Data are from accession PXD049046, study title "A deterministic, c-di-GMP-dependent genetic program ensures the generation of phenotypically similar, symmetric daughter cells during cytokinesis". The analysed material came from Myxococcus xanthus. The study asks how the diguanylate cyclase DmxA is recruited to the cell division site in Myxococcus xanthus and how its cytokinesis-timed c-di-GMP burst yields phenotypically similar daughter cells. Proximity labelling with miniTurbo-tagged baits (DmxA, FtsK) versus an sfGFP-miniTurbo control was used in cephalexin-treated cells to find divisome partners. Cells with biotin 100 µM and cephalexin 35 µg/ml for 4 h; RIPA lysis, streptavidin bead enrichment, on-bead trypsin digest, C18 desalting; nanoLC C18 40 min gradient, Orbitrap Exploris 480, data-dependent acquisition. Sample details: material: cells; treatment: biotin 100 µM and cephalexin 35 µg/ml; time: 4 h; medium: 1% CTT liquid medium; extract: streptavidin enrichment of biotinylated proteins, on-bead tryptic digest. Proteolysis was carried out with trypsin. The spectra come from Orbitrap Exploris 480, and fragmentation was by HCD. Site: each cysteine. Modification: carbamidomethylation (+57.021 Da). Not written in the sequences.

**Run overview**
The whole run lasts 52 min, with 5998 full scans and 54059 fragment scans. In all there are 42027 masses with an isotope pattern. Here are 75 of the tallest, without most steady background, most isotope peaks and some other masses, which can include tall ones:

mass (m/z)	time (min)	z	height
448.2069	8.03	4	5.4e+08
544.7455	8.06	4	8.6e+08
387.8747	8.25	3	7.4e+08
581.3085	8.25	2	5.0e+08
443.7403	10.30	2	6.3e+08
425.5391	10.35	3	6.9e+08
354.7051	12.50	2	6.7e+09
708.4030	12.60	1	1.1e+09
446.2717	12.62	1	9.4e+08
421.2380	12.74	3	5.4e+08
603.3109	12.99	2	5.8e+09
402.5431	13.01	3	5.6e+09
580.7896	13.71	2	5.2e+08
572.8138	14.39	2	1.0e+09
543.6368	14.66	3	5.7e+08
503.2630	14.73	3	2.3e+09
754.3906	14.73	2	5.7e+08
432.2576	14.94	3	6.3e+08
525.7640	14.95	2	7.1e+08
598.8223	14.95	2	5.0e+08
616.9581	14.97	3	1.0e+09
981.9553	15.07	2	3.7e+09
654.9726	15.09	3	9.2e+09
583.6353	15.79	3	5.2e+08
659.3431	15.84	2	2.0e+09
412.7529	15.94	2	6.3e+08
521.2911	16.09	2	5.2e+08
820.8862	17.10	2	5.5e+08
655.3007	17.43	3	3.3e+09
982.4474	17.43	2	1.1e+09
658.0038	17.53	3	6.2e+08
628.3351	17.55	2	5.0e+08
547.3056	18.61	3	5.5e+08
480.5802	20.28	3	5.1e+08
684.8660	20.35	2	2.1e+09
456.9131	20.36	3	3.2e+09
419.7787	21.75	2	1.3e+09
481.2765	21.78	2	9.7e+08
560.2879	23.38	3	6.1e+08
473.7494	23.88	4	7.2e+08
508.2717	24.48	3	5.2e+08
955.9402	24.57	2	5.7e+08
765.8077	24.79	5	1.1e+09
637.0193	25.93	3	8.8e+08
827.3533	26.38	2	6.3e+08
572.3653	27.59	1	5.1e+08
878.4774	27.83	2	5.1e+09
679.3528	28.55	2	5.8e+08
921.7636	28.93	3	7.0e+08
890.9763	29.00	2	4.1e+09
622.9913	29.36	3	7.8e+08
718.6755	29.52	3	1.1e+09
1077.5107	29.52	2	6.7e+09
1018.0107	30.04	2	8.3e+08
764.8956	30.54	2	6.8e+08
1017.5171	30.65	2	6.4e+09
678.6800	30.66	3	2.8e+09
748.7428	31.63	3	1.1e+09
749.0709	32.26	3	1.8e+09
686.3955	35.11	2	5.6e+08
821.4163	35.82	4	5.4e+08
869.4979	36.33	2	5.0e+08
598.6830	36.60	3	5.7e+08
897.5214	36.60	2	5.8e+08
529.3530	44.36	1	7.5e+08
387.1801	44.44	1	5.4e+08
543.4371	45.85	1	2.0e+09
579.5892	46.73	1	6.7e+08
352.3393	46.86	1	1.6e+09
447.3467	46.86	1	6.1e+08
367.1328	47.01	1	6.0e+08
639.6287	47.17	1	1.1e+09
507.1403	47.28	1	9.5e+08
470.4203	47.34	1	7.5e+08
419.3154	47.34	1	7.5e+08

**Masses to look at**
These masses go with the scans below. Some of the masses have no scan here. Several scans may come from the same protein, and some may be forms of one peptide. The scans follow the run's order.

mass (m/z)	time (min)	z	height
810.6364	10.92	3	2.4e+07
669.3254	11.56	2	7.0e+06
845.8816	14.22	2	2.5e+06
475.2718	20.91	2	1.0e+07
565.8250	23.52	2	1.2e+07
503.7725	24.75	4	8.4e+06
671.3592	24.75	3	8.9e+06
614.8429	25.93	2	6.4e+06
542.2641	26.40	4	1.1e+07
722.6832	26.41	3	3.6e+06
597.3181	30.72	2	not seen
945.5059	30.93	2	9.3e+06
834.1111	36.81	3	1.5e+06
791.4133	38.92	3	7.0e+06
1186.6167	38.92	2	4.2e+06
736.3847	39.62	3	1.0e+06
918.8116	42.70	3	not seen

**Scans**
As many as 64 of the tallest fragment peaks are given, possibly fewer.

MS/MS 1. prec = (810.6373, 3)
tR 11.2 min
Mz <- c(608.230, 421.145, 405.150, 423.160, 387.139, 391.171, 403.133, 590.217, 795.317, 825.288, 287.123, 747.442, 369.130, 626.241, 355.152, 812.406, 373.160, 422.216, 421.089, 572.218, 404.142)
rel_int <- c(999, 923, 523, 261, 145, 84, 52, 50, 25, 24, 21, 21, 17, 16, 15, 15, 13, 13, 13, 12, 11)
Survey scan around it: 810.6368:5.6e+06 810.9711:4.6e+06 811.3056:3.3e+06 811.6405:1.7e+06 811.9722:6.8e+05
Candidate: unassigned

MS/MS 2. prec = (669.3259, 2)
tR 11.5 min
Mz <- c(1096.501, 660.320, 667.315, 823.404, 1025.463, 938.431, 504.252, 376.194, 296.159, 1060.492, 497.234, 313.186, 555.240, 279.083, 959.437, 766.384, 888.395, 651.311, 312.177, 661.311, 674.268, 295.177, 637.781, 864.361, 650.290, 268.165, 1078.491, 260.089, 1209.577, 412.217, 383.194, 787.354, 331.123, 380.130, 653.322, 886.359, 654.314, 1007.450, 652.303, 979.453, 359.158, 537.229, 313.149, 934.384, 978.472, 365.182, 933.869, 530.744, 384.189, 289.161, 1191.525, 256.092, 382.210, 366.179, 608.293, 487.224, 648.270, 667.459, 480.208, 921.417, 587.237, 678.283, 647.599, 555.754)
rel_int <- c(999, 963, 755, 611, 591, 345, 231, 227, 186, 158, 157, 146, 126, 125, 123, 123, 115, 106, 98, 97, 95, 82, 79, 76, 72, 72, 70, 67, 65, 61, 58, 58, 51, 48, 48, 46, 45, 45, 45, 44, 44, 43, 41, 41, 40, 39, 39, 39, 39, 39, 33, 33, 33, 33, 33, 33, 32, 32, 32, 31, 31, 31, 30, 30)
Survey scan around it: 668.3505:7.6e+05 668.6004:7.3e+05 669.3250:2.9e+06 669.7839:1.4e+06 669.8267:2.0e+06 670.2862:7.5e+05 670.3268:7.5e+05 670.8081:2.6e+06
Candidate: QLASDGVYQSNR, probability 99%
Source protein: Type 1 encapsulin shell protein EncA (encA, Q1D6H4)
Peak identities: 1096.501 = y10; 660.320 = prec-H2O(2+); 667.315 = y5; 823.404 = y7; 1025.463 = y9; 938.431 = y8; 504.252 = y4; 376.194 = y3; 296.159 = b3-NH3; 497.234 = b5-H2O; 313.186 = b3; 555.240 = b6-NH3; 766.384 = y6; 295.177 = b3-H2O; 650.290 = y5-NH3; 1078.491 = y10-H2O; 260.089 = internal-SDG; 1209.577 = y11; 383.194 = b4-NH3; 331.123 = internal-ASDG; 653.322 = b7-H2O; 654.314 = b7-NH3; 1007.450 = y9-H2O; 359.158 = internal-SDGV; 289.161 = y2; 382.210 = b4-H2O; 487.224 = y4-NH3

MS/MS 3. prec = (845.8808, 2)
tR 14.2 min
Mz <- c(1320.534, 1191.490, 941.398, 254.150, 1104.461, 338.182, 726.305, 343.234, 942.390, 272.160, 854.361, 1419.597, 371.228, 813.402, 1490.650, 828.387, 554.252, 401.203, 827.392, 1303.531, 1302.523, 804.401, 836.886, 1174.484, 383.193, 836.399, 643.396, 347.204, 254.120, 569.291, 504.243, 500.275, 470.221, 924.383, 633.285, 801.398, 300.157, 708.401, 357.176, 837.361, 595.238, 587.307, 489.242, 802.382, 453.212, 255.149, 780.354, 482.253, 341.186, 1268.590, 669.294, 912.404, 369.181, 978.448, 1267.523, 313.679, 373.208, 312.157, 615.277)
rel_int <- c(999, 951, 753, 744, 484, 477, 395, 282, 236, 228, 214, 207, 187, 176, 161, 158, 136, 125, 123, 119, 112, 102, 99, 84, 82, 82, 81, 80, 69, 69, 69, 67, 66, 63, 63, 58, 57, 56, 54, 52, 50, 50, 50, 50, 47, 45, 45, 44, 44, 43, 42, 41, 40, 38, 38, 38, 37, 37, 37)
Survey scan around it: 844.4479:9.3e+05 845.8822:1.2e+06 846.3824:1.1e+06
Candidate: VTAVESYSQGDTDYR, probability 99%
Source protein: ABC transporter substrate-binding protein (HNV28_07330, A0A7Y4IF47)
Peak identities: 1320.534 = y11; 1191.490 = y10; 941.398 = y8; 254.150 = b3-H2O; 1104.461 = y9; 338.182 = y2; 726.305 = y6; 343.234 = a4; 272.160 = b3; 854.361 = y7; 1419.597 = y12; 371.228 = b4; 1490.650 = y13; 554.252 = y4; 401.203 = internal-TAVE; 1303.531 = y11-NH3; 1302.523 = y11-H2O; 836.886 = prec-H2O(2+); 1174.484 = y10-NH3; 569.291 = b6-H2O; 500.275 = b5; 924.383 = y8-NH3; 300.157 = internal-AVE; 837.361 = prec-NH3(2+); 587.307 = b6; 453.212 = y3; 482.253 = b5-H2O; 669.294 = y5

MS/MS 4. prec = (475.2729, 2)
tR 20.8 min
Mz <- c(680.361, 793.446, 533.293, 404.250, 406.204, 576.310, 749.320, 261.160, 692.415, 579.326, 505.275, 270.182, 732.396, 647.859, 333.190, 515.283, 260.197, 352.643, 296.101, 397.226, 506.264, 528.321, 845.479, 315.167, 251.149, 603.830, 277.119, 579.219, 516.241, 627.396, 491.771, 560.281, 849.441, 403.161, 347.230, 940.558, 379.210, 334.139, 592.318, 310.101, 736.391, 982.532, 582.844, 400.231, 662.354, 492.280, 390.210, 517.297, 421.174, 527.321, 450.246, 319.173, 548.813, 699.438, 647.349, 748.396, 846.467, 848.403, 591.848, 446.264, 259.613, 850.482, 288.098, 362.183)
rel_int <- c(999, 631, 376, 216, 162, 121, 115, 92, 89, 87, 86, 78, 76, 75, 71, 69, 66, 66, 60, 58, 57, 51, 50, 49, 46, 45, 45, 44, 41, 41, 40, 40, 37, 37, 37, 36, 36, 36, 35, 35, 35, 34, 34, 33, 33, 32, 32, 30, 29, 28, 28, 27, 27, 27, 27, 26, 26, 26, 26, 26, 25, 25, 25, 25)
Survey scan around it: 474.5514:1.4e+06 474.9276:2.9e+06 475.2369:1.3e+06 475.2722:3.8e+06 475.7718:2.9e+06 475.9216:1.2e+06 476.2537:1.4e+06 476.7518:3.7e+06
Candidate: GVIFEGSLK, probability 99%
Source protein: Cell shape determination protein CcmA (BHS09_37405, A0AAE6G7V4)
Peak identities: 680.361 = y6; 793.446 = y7; 533.293 = y5; 404.250 = y4; 261.160 = internal-IF; 270.182 = b3; 515.283 = y5-H2O; 260.197 = y2; 397.226 = y7(2+); 277.119 = internal-FE; 347.230 = y3; 334.139 = internal-FEG; 662.354 = y6-H2O; 421.174 = internal-FEGS
Likely also present: GAAQLHLSQALEGK, 3+, precursor 474.93. Ions: 446.264 = y4; 517.297 = y5; 845.479 = y8; 982.532 = y9

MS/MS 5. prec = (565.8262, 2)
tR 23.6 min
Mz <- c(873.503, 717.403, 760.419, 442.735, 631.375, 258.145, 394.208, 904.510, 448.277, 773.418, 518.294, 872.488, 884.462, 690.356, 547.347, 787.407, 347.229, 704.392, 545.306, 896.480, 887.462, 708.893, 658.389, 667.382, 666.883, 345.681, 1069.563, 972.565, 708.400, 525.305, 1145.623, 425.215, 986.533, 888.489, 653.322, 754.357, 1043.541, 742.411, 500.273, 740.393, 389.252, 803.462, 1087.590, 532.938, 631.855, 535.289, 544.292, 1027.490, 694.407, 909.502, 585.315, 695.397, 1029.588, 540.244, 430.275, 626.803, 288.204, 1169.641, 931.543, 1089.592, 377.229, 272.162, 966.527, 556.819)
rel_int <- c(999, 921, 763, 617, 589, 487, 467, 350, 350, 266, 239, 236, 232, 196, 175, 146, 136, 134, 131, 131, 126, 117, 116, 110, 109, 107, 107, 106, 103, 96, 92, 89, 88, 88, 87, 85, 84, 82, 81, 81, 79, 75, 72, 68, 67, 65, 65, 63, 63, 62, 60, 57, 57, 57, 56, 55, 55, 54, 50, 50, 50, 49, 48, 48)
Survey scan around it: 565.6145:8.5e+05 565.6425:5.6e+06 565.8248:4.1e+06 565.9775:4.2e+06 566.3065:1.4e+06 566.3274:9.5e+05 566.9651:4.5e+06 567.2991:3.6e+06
Candidate: TGVLEIETIR, probability 99%
Source protein: Type 1 encapsulin shell protein EncA (encA, Q1D6H4)
Peak identities: 873.503 = y7; 760.419 = y6; 631.375 = y5; 258.145 = b3; 518.294 = y4; 972.565 = y8; 742.411 = b7; 500.273 = b5; 389.252 = y3; 1029.588 = y9; 288.204 = y2; 556.819 = prec-H2O(2+)

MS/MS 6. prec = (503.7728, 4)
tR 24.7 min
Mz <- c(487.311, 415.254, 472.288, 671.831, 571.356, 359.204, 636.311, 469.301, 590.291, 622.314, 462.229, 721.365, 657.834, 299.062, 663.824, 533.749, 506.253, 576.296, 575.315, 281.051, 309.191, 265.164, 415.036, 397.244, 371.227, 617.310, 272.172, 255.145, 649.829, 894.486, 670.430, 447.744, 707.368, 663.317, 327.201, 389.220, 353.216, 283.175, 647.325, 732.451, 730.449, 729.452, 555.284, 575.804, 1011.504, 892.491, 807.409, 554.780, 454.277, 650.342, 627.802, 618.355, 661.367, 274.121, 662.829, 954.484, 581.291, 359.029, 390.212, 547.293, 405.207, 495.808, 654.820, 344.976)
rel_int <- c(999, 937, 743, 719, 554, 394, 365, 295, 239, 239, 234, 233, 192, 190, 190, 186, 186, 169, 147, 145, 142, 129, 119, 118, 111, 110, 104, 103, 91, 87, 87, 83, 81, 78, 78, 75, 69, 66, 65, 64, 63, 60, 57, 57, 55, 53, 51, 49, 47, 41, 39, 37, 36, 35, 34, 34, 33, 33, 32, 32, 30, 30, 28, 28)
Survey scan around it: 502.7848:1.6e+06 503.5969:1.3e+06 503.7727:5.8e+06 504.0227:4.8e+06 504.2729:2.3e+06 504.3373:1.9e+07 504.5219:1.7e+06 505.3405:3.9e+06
Candidate: KLNEQGHFGPYAVVLSPR, probability 99%
Source protein: Type 1 encapsulin shell protein EncA (encA, Q1D6H4)
Peak identities: 472.288 = y4; 671.831 = b12(2+); 571.356 = y5; 359.204 = y3; 636.311 = b11(2+); 721.365 = b13(2+); 506.253 = b9(2+); 397.244 = internal-VLSP; 272.172 = y2; 255.145 = y2-NH3; 670.430 = y6; 663.317 = b12-NH3(2+); 327.201 = y6-NH3(2+); 555.284 = b10(2+)+i; 1011.504 = b9; 807.409 = b7; 554.780 = b10(2+); 454.277 = y4-H2O; 627.802 = b11-NH3(2+); 662.829 = b12-H2O(2+); 954.484 = b8

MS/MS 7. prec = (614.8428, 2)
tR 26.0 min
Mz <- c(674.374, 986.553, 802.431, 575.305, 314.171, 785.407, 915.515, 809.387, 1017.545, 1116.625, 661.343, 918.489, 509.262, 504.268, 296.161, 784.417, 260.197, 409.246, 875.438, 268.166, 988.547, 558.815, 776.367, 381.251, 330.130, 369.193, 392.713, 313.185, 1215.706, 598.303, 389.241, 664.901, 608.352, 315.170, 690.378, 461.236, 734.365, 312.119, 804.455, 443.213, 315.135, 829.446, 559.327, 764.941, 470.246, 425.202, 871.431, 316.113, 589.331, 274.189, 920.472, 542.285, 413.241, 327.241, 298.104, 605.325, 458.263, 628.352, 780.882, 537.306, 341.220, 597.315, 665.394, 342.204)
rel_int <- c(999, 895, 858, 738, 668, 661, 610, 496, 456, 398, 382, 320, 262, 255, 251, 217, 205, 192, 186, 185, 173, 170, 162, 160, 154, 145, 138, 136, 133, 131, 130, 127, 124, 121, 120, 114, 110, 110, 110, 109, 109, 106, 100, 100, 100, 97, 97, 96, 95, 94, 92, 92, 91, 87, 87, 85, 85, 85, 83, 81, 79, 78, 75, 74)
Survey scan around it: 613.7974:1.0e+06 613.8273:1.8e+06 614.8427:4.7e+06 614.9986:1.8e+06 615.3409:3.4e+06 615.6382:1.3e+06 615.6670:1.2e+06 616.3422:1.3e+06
Candidate: ELALQVADELK, probability 99%
Source protein: DEAD/DEAH box helicase (BHS09_29350, A0AAE6KV12)
Peak identities: 674.374 = y6; 986.553 = y9; 802.431 = y7; 575.305 = y5; 314.171 = b3; 785.407 = y7-NH3; 915.515 = y8; 504.268 = y4; 296.161 = b3-H2O; 784.417 = y7-H2O; 260.197 = y2; 409.246 = b4-H2O; 392.713 = y7-H2O(2+); 313.185 = internal-ALQ; 389.241 = y3; 316.113 = internal-ADE; 298.104 = internal-ADE-H2O; 458.263 = y8(2+); 537.306 = b5-H2O; 341.220 = internal-LQV
Likely also present: GQEAELVVVDLTKGEQK, 3+, precursor 615.00. Ions: 461.236 = y4; 589.331 = y5; 690.378 = y6; 918.489 = y8; 1116.625 = y10

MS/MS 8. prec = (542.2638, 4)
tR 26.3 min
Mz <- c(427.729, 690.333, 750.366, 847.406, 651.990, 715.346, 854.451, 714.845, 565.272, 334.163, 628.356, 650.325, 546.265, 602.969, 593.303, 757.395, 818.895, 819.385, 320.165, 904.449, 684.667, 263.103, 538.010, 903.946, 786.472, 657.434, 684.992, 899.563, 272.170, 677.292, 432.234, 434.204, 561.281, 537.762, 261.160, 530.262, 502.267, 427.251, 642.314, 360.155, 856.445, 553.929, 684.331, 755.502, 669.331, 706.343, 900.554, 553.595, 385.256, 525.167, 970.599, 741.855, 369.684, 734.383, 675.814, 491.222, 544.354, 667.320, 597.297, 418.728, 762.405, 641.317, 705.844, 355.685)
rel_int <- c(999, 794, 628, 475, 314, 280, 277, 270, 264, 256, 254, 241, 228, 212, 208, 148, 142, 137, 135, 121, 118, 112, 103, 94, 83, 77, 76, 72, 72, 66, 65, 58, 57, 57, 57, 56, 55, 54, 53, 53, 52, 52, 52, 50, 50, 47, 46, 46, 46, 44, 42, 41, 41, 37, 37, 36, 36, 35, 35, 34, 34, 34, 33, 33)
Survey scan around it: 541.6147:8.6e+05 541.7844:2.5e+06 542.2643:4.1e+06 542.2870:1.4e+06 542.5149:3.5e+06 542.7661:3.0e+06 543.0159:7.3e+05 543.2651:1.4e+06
Candidate: PDFLGHAENPLREEEWAR, probability 99%
Source protein: Type 1 encapsulin shell protein EncA (encA, Q1D6H4)
Peak identities: 750.366 = y12(2+); 847.406 = y14(2+); 651.990 = y16(3+); 715.346 = y11(2+)+i; 714.845 = y11(2+); 565.272 = y14(3+); 334.163 = b6(2+); 650.325 = y10(2+); 546.265 = y13(3+); 602.969 = y15(3+); 593.303 = y9(2+); 818.895 = y13(2+); 904.449 = y15(2+)+i; 263.103 = internal-DF; 538.010 = prec-NH3(4+); 903.946 = y15(2+); 432.234 = y3; 434.204 = b8(2+); 561.281 = y4; 537.762 = prec-H2O(4+); 261.160 = internal-FL; 530.262 = b5; 502.267 = a5; 360.155 = b3; 706.343 = y11-H2O(2+)+i; 741.855 = y12-NH3(2+); 369.684 = b7(2+); 491.222 = b9(2+); 667.320 = b6; 641.317 = y10-H2O(2+); 705.844 = y11-H2O(2+)
Likely also present: DLPEGWIPR, 2+, precursor 541.78. Ions: 272.170 = y2; 385.256 = y3; 628.356 = y5; 757.395 = y6; 854.451 = y7

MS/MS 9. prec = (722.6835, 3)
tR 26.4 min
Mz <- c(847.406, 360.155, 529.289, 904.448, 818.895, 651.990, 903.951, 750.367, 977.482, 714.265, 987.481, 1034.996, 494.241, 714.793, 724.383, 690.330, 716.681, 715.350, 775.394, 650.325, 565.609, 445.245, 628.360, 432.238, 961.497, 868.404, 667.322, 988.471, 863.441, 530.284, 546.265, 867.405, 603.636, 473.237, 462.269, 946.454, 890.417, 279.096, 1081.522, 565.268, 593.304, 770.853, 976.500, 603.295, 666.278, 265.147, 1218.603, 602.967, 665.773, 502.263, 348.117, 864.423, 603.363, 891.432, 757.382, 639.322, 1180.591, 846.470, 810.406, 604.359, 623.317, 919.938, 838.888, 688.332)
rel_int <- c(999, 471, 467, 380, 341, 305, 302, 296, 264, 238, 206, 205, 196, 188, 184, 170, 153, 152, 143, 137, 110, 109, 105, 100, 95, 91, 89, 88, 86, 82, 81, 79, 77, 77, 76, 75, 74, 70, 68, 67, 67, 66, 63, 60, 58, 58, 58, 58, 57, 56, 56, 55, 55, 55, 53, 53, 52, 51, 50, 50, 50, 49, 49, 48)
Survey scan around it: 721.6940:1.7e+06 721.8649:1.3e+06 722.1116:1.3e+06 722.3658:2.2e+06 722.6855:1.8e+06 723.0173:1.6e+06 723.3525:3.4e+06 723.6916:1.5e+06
The same neutral mass as scan 8, at another charge and at about the same time. Recurring here: scan 8's y9(2+), y10(2+), y12(2+), y13(2+), y14(2+), y15(2+), y15(3+) and y16(3+).
Candidate: PDFLGHAENPLREEEWAR, probability 99%
Source protein: Type 1 encapsulin shell protein EncA (encA, Q1D6H4)
Peak identities: 847.406 = y14(2+); 360.155 = b3; 904.448 = y15(2+)+i; 818.895 = y13(2+); 651.990 = y16(3+); 903.951 = y15(2+); 750.367 = y12(2+); 977.482 = y16(2+); 1034.996 = y17(2+); 690.330 = y17(3+); 716.681 = prec-H2O(3+); 650.325 = y10(2+); 445.245 = a4; 432.238 = y3; 667.322 = b6; 867.405 = b8; 473.237 = b4; 593.304 = y9(2+); 602.967 = y15(3+); 639.322 = a6; 838.888 = y14-NH3(2+)

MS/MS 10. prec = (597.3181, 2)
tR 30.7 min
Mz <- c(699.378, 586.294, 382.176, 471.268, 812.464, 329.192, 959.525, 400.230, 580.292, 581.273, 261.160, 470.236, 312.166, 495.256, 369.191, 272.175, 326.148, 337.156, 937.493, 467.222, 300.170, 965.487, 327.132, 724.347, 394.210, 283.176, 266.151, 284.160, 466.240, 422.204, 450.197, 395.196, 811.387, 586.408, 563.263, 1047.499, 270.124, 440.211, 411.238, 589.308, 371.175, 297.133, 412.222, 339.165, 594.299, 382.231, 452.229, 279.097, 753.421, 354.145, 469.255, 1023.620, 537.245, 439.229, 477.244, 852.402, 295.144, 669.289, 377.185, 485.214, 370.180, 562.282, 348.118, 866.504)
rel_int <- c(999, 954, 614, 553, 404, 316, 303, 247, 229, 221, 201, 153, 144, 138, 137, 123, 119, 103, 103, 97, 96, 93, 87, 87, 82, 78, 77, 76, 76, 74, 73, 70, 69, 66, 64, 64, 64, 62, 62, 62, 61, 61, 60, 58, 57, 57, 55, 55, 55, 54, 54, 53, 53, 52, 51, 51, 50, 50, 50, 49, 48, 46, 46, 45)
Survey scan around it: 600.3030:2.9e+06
Candidate: SFFLLDAAPGR, probability 99%
Source protein: DUF4159 domain-containing protein (HNV28_29815, A0A4Y6CG05)
Peak identities: 699.378 = y7; 586.294 = y6; 382.176 = b3; 471.268 = y5; 812.464 = y8; 329.192 = y3; 959.525 = y9; 400.230 = y4; 261.160 = internal-FL; 312.166 = y3-NH3; 495.256 = b4; 477.244 = b4-H2O; 295.144 = internal-FF

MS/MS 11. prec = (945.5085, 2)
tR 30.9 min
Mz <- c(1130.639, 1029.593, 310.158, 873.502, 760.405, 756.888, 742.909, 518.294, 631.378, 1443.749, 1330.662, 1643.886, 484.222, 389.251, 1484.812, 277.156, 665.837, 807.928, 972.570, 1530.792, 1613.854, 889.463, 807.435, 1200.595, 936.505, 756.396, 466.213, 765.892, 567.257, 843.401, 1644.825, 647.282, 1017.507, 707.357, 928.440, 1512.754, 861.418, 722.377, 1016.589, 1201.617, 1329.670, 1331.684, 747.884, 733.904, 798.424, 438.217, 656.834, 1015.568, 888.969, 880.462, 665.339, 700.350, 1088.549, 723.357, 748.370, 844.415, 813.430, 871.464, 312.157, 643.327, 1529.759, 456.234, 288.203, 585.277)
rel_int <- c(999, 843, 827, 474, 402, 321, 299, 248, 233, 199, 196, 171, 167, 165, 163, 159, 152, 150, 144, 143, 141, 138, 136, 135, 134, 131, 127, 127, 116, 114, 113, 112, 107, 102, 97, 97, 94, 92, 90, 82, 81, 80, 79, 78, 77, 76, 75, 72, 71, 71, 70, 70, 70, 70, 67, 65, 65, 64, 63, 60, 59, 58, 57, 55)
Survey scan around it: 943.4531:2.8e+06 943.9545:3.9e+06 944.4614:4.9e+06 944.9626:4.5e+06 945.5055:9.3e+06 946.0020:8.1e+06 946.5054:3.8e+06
Compared with scan 5, this peptide measures about 759.36 Da heavier. Recurring here: that scan's y2, y3, y4, y5, y7, y8 and y9. Shifted by that mass: that scan's b3 to 1017.507 (b7 here).
Candidate: IYEK[Biotin]TGVLEIETIR, probability 90%
Source protein: Type 1 encapsulin shell protein EncA (encA, Q1D6H4)
Peak identities: 1130.639 = y10; 1029.593 = y9; 873.502 = y7; 742.909 = y11(2+); 518.294 = y4; 631.378 = y5; 484.222 = internal-EK[Biotin]; 389.251 = y3; 1484.812 = y11; 277.156 = b2; 972.570 = y8; 1613.854 = y12; 889.463 = y13(2+)+i; 807.435 = y12(2+); 936.505 = prec-H2O(2+); 466.213 = internal-EK[Biotin]-H2O; 843.401 = b5-H2O; 647.282 = internal-YEK[Biotin]; 1017.507 = b7; 861.418 = b5; 733.904 = y11-H2O(2+); 798.424 = y12-H2O(2+); 888.969 = y13(2+); 288.203 = y2

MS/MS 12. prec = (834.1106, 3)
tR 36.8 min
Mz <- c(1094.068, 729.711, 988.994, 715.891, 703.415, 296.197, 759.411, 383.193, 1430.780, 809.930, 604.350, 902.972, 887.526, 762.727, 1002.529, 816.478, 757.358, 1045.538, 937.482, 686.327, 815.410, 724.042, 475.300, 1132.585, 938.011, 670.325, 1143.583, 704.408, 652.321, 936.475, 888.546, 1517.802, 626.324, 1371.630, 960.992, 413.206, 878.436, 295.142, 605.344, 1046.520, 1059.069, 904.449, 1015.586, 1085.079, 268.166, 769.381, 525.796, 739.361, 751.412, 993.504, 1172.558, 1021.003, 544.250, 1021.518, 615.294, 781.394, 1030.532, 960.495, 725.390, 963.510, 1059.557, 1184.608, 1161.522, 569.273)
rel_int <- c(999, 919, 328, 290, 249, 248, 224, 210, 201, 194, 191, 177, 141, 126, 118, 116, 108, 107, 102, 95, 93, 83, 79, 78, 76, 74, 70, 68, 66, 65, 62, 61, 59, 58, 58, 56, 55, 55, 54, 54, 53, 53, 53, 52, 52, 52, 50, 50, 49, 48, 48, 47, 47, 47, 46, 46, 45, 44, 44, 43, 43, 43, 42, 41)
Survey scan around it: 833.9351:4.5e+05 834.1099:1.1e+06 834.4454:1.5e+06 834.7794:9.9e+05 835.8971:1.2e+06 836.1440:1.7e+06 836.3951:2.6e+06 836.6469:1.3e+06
Candidate: LTVPLGDWTSPGGGFQAIVEATRK, probability 99%
Source protein: Type 1 encapsulin shell protein EncA (encA, Q1D6H4)
Peak identities: 1094.068 = y21(2+); 729.711 = y21(3+); 988.994 = y19(2+); 715.891 = y14(2+); 703.415 = y6; 296.197 = b3-H2O; 759.411 = y15(2+); 383.193 = internal-PLGD; 1430.780 = y14; 809.930 = y16(2+); 604.350 = y5; 902.972 = y17(2+); 887.526 = y8; 816.478 = y7; 1045.538 = y20(2+); 475.300 = y4; 670.325 = internal-PLGDWT; 1143.583 = y22(2+); 1517.802 = y15; 960.992 = y18(2+)+i; 1015.586 = y9; 1085.079 = y21-H2O(2+); 268.166 = internal-PLG; 544.250 = internal-PGGGFQ; 960.495 = y18(2+); 569.273 = internal-PLGDW

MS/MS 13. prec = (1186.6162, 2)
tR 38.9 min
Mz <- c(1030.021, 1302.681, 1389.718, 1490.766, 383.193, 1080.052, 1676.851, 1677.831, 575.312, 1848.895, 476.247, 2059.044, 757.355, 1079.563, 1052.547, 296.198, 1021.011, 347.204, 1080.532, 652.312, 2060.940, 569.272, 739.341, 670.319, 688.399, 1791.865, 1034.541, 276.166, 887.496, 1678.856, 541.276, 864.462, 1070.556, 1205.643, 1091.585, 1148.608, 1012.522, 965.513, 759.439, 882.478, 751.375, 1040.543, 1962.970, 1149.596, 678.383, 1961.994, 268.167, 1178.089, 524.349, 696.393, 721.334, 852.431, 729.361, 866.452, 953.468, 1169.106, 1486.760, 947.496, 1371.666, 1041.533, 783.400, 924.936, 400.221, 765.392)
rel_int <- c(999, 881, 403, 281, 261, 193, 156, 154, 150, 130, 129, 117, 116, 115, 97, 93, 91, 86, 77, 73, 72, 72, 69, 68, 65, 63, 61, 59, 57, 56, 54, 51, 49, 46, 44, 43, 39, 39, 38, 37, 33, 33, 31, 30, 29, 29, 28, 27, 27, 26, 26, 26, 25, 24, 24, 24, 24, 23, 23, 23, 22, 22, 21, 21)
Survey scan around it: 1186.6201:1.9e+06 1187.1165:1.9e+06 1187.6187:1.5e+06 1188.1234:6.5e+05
Against scan 12, this peptide measures about 128.09 Da lighter. Moved by the same mass: scan 12's y4 to 347.204 (y3 here), y5 to 476.247 (y4 here), y6 to 575.312 (y5 here), y7 to 688.399 (y6 here), y8 to 759.439 (y7 here).
Candidate: LTVPLGDWTSPGGGFQAIVEATR, probability 99%
Source protein: Type 1 encapsulin shell protein EncA (encA, Q1D6H4)
Peak identities: 1030.021 = y20(2+); 1302.681 = y13; 1389.718 = y14; 1490.766 = y15; 383.193 = internal-PLGD; 1676.851 = y16; 575.312 = y5; 1848.895 = y18; 476.247 = y4; 2059.044 = y20; 1079.563 = y21(2+); 1052.547 = b10-H2O; 296.198 = b3-H2O; 1021.011 = y20-H2O(2+); 347.204 = y3; 569.272 = internal-PLGDW; 670.319 = internal-PLGDWT; 688.399 = y6; 1791.865 = y17; 276.166 = y2; 887.496 = y8; 864.462 = b8-H2O; 1070.556 = b10; 1205.643 = y12; 1091.585 = y10; 1148.608 = y11; 965.513 = b9-H2O; 759.439 = y7; 882.478 = b8; 1149.596 = b11-H2O; 678.383 = b7-H2O; 1961.994 = y19; 268.167 = internal-PLG; 1178.089 = prec-NH3(2+); 524.349 = b5; 696.393 = b7; 924.936 = y18(2+)

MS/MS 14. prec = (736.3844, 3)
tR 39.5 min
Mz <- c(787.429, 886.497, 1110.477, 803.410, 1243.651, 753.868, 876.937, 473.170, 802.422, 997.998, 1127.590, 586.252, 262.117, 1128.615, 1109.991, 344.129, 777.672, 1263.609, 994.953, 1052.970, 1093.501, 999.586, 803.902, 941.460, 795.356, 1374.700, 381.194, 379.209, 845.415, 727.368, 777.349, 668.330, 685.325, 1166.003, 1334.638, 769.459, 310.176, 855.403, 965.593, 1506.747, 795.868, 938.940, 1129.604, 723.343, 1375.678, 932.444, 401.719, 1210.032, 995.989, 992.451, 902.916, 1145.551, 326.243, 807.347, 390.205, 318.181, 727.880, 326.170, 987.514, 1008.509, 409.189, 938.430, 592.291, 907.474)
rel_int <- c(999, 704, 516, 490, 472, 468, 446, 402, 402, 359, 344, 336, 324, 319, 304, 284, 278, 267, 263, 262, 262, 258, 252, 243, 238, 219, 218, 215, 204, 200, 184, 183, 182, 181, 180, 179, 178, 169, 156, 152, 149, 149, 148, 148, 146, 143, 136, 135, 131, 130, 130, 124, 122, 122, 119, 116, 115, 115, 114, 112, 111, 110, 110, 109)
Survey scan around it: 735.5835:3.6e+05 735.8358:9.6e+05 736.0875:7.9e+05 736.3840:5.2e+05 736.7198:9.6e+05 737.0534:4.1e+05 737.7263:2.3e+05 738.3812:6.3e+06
Candidate: no peptide assigned
Some peaks fit a peptide that may have been co-isolated: GFGFIAQDDGGADVFCHHTAIQTDGFR, 4+, precursor 735.58. Ions: 262.117 = b3; 379.209 = y3; 409.189 = b4; 723.343 = y6; 1008.509 = y9

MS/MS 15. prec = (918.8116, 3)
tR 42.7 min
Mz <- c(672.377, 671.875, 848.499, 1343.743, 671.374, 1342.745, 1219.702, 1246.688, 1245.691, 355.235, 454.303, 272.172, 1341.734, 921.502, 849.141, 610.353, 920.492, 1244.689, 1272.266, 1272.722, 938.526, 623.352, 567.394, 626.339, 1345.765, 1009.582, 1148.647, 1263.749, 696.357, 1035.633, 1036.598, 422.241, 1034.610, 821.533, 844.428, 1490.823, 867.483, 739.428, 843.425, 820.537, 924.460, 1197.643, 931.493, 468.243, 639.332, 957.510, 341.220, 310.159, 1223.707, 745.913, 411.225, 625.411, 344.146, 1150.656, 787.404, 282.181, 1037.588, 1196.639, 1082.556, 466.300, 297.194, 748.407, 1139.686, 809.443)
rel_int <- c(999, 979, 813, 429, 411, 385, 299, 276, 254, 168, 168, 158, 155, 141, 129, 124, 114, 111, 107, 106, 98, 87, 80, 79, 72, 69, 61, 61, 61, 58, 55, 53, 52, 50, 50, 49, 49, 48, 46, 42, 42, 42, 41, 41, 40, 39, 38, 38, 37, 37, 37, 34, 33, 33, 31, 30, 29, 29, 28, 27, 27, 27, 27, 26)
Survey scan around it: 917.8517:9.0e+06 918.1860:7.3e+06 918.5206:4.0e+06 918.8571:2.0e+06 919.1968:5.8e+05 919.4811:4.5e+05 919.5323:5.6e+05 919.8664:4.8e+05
Candidate: EIQEAAGGSVFEGFLPLAAQLK[Biotin]PR, probability 40%; or another sequence or form, probability 60%
Source protein: DEAD/DEAH box helicase (BHS09_29350, A0AAE6KV12), if the peptide is right
Peak identities: 1219.702 = y9; 272.172 = y2; 921.502 = y6-NH3; 610.353 = y9(2+); 938.526 = y6; 626.339 = y3; 867.483 = y5; 739.428 = y4

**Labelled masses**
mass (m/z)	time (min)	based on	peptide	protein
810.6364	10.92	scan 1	unlabelled	-
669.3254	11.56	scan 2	QLASDGVYQSNR	encA
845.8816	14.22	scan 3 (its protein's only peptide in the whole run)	VTAVESYSQGDTDYR	ABC transporter substrate-binding protein (A0A7Y4IF47) (rests on one peptide)
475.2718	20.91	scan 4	GVIFEGSLK	Cell shape determination protein CcmA (A0AAE6G7V4)
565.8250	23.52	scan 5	TGVLEIETIR	encA
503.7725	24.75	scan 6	KLNEQGHFGPYAVVLSPR	encA
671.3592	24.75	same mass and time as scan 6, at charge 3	KLNEQGHFGPYAVVLSPR	encA
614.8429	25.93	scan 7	ELALQVADELK	DEAD/DEAH box helicase (A0AAE6KV12)
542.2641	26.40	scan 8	PDFLGHAENPLREEEWAR	encA
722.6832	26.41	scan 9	PDFLGHAENPLREEEWAR	encA
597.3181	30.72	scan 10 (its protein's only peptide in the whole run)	SFFLLDAAPGR	DUF4159 domain-containing protein (A0A4Y6CG05) (rests on one peptide)
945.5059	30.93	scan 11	IYEK[Biotin]TGVLEIETIR	encA
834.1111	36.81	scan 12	LTVPLGDWTSPGGGFQAIVEATRK	encA
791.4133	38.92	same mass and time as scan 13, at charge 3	LTVPLGDWTSPGGGFQAIVEATR	encA
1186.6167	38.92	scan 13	LTVPLGDWTSPGGGFQAIVEATR	encA
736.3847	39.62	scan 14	unlabelled	-
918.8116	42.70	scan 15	EIQEAAGGSVFEGFLPLAAQLK[Biotin]PR (only a guess)	DEAD/DEAH box helicase (A0AAE6KV12), if the peptide is right

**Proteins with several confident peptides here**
- Scans 2, 5, 6, 8, 9, 11, 12 and 13: 7 peptides of Type 1 encapsulin shell protein EncA (encA, Q1D6H4). These scans cover residues 2-19, 148-188 and 196-221 of its 287 residues.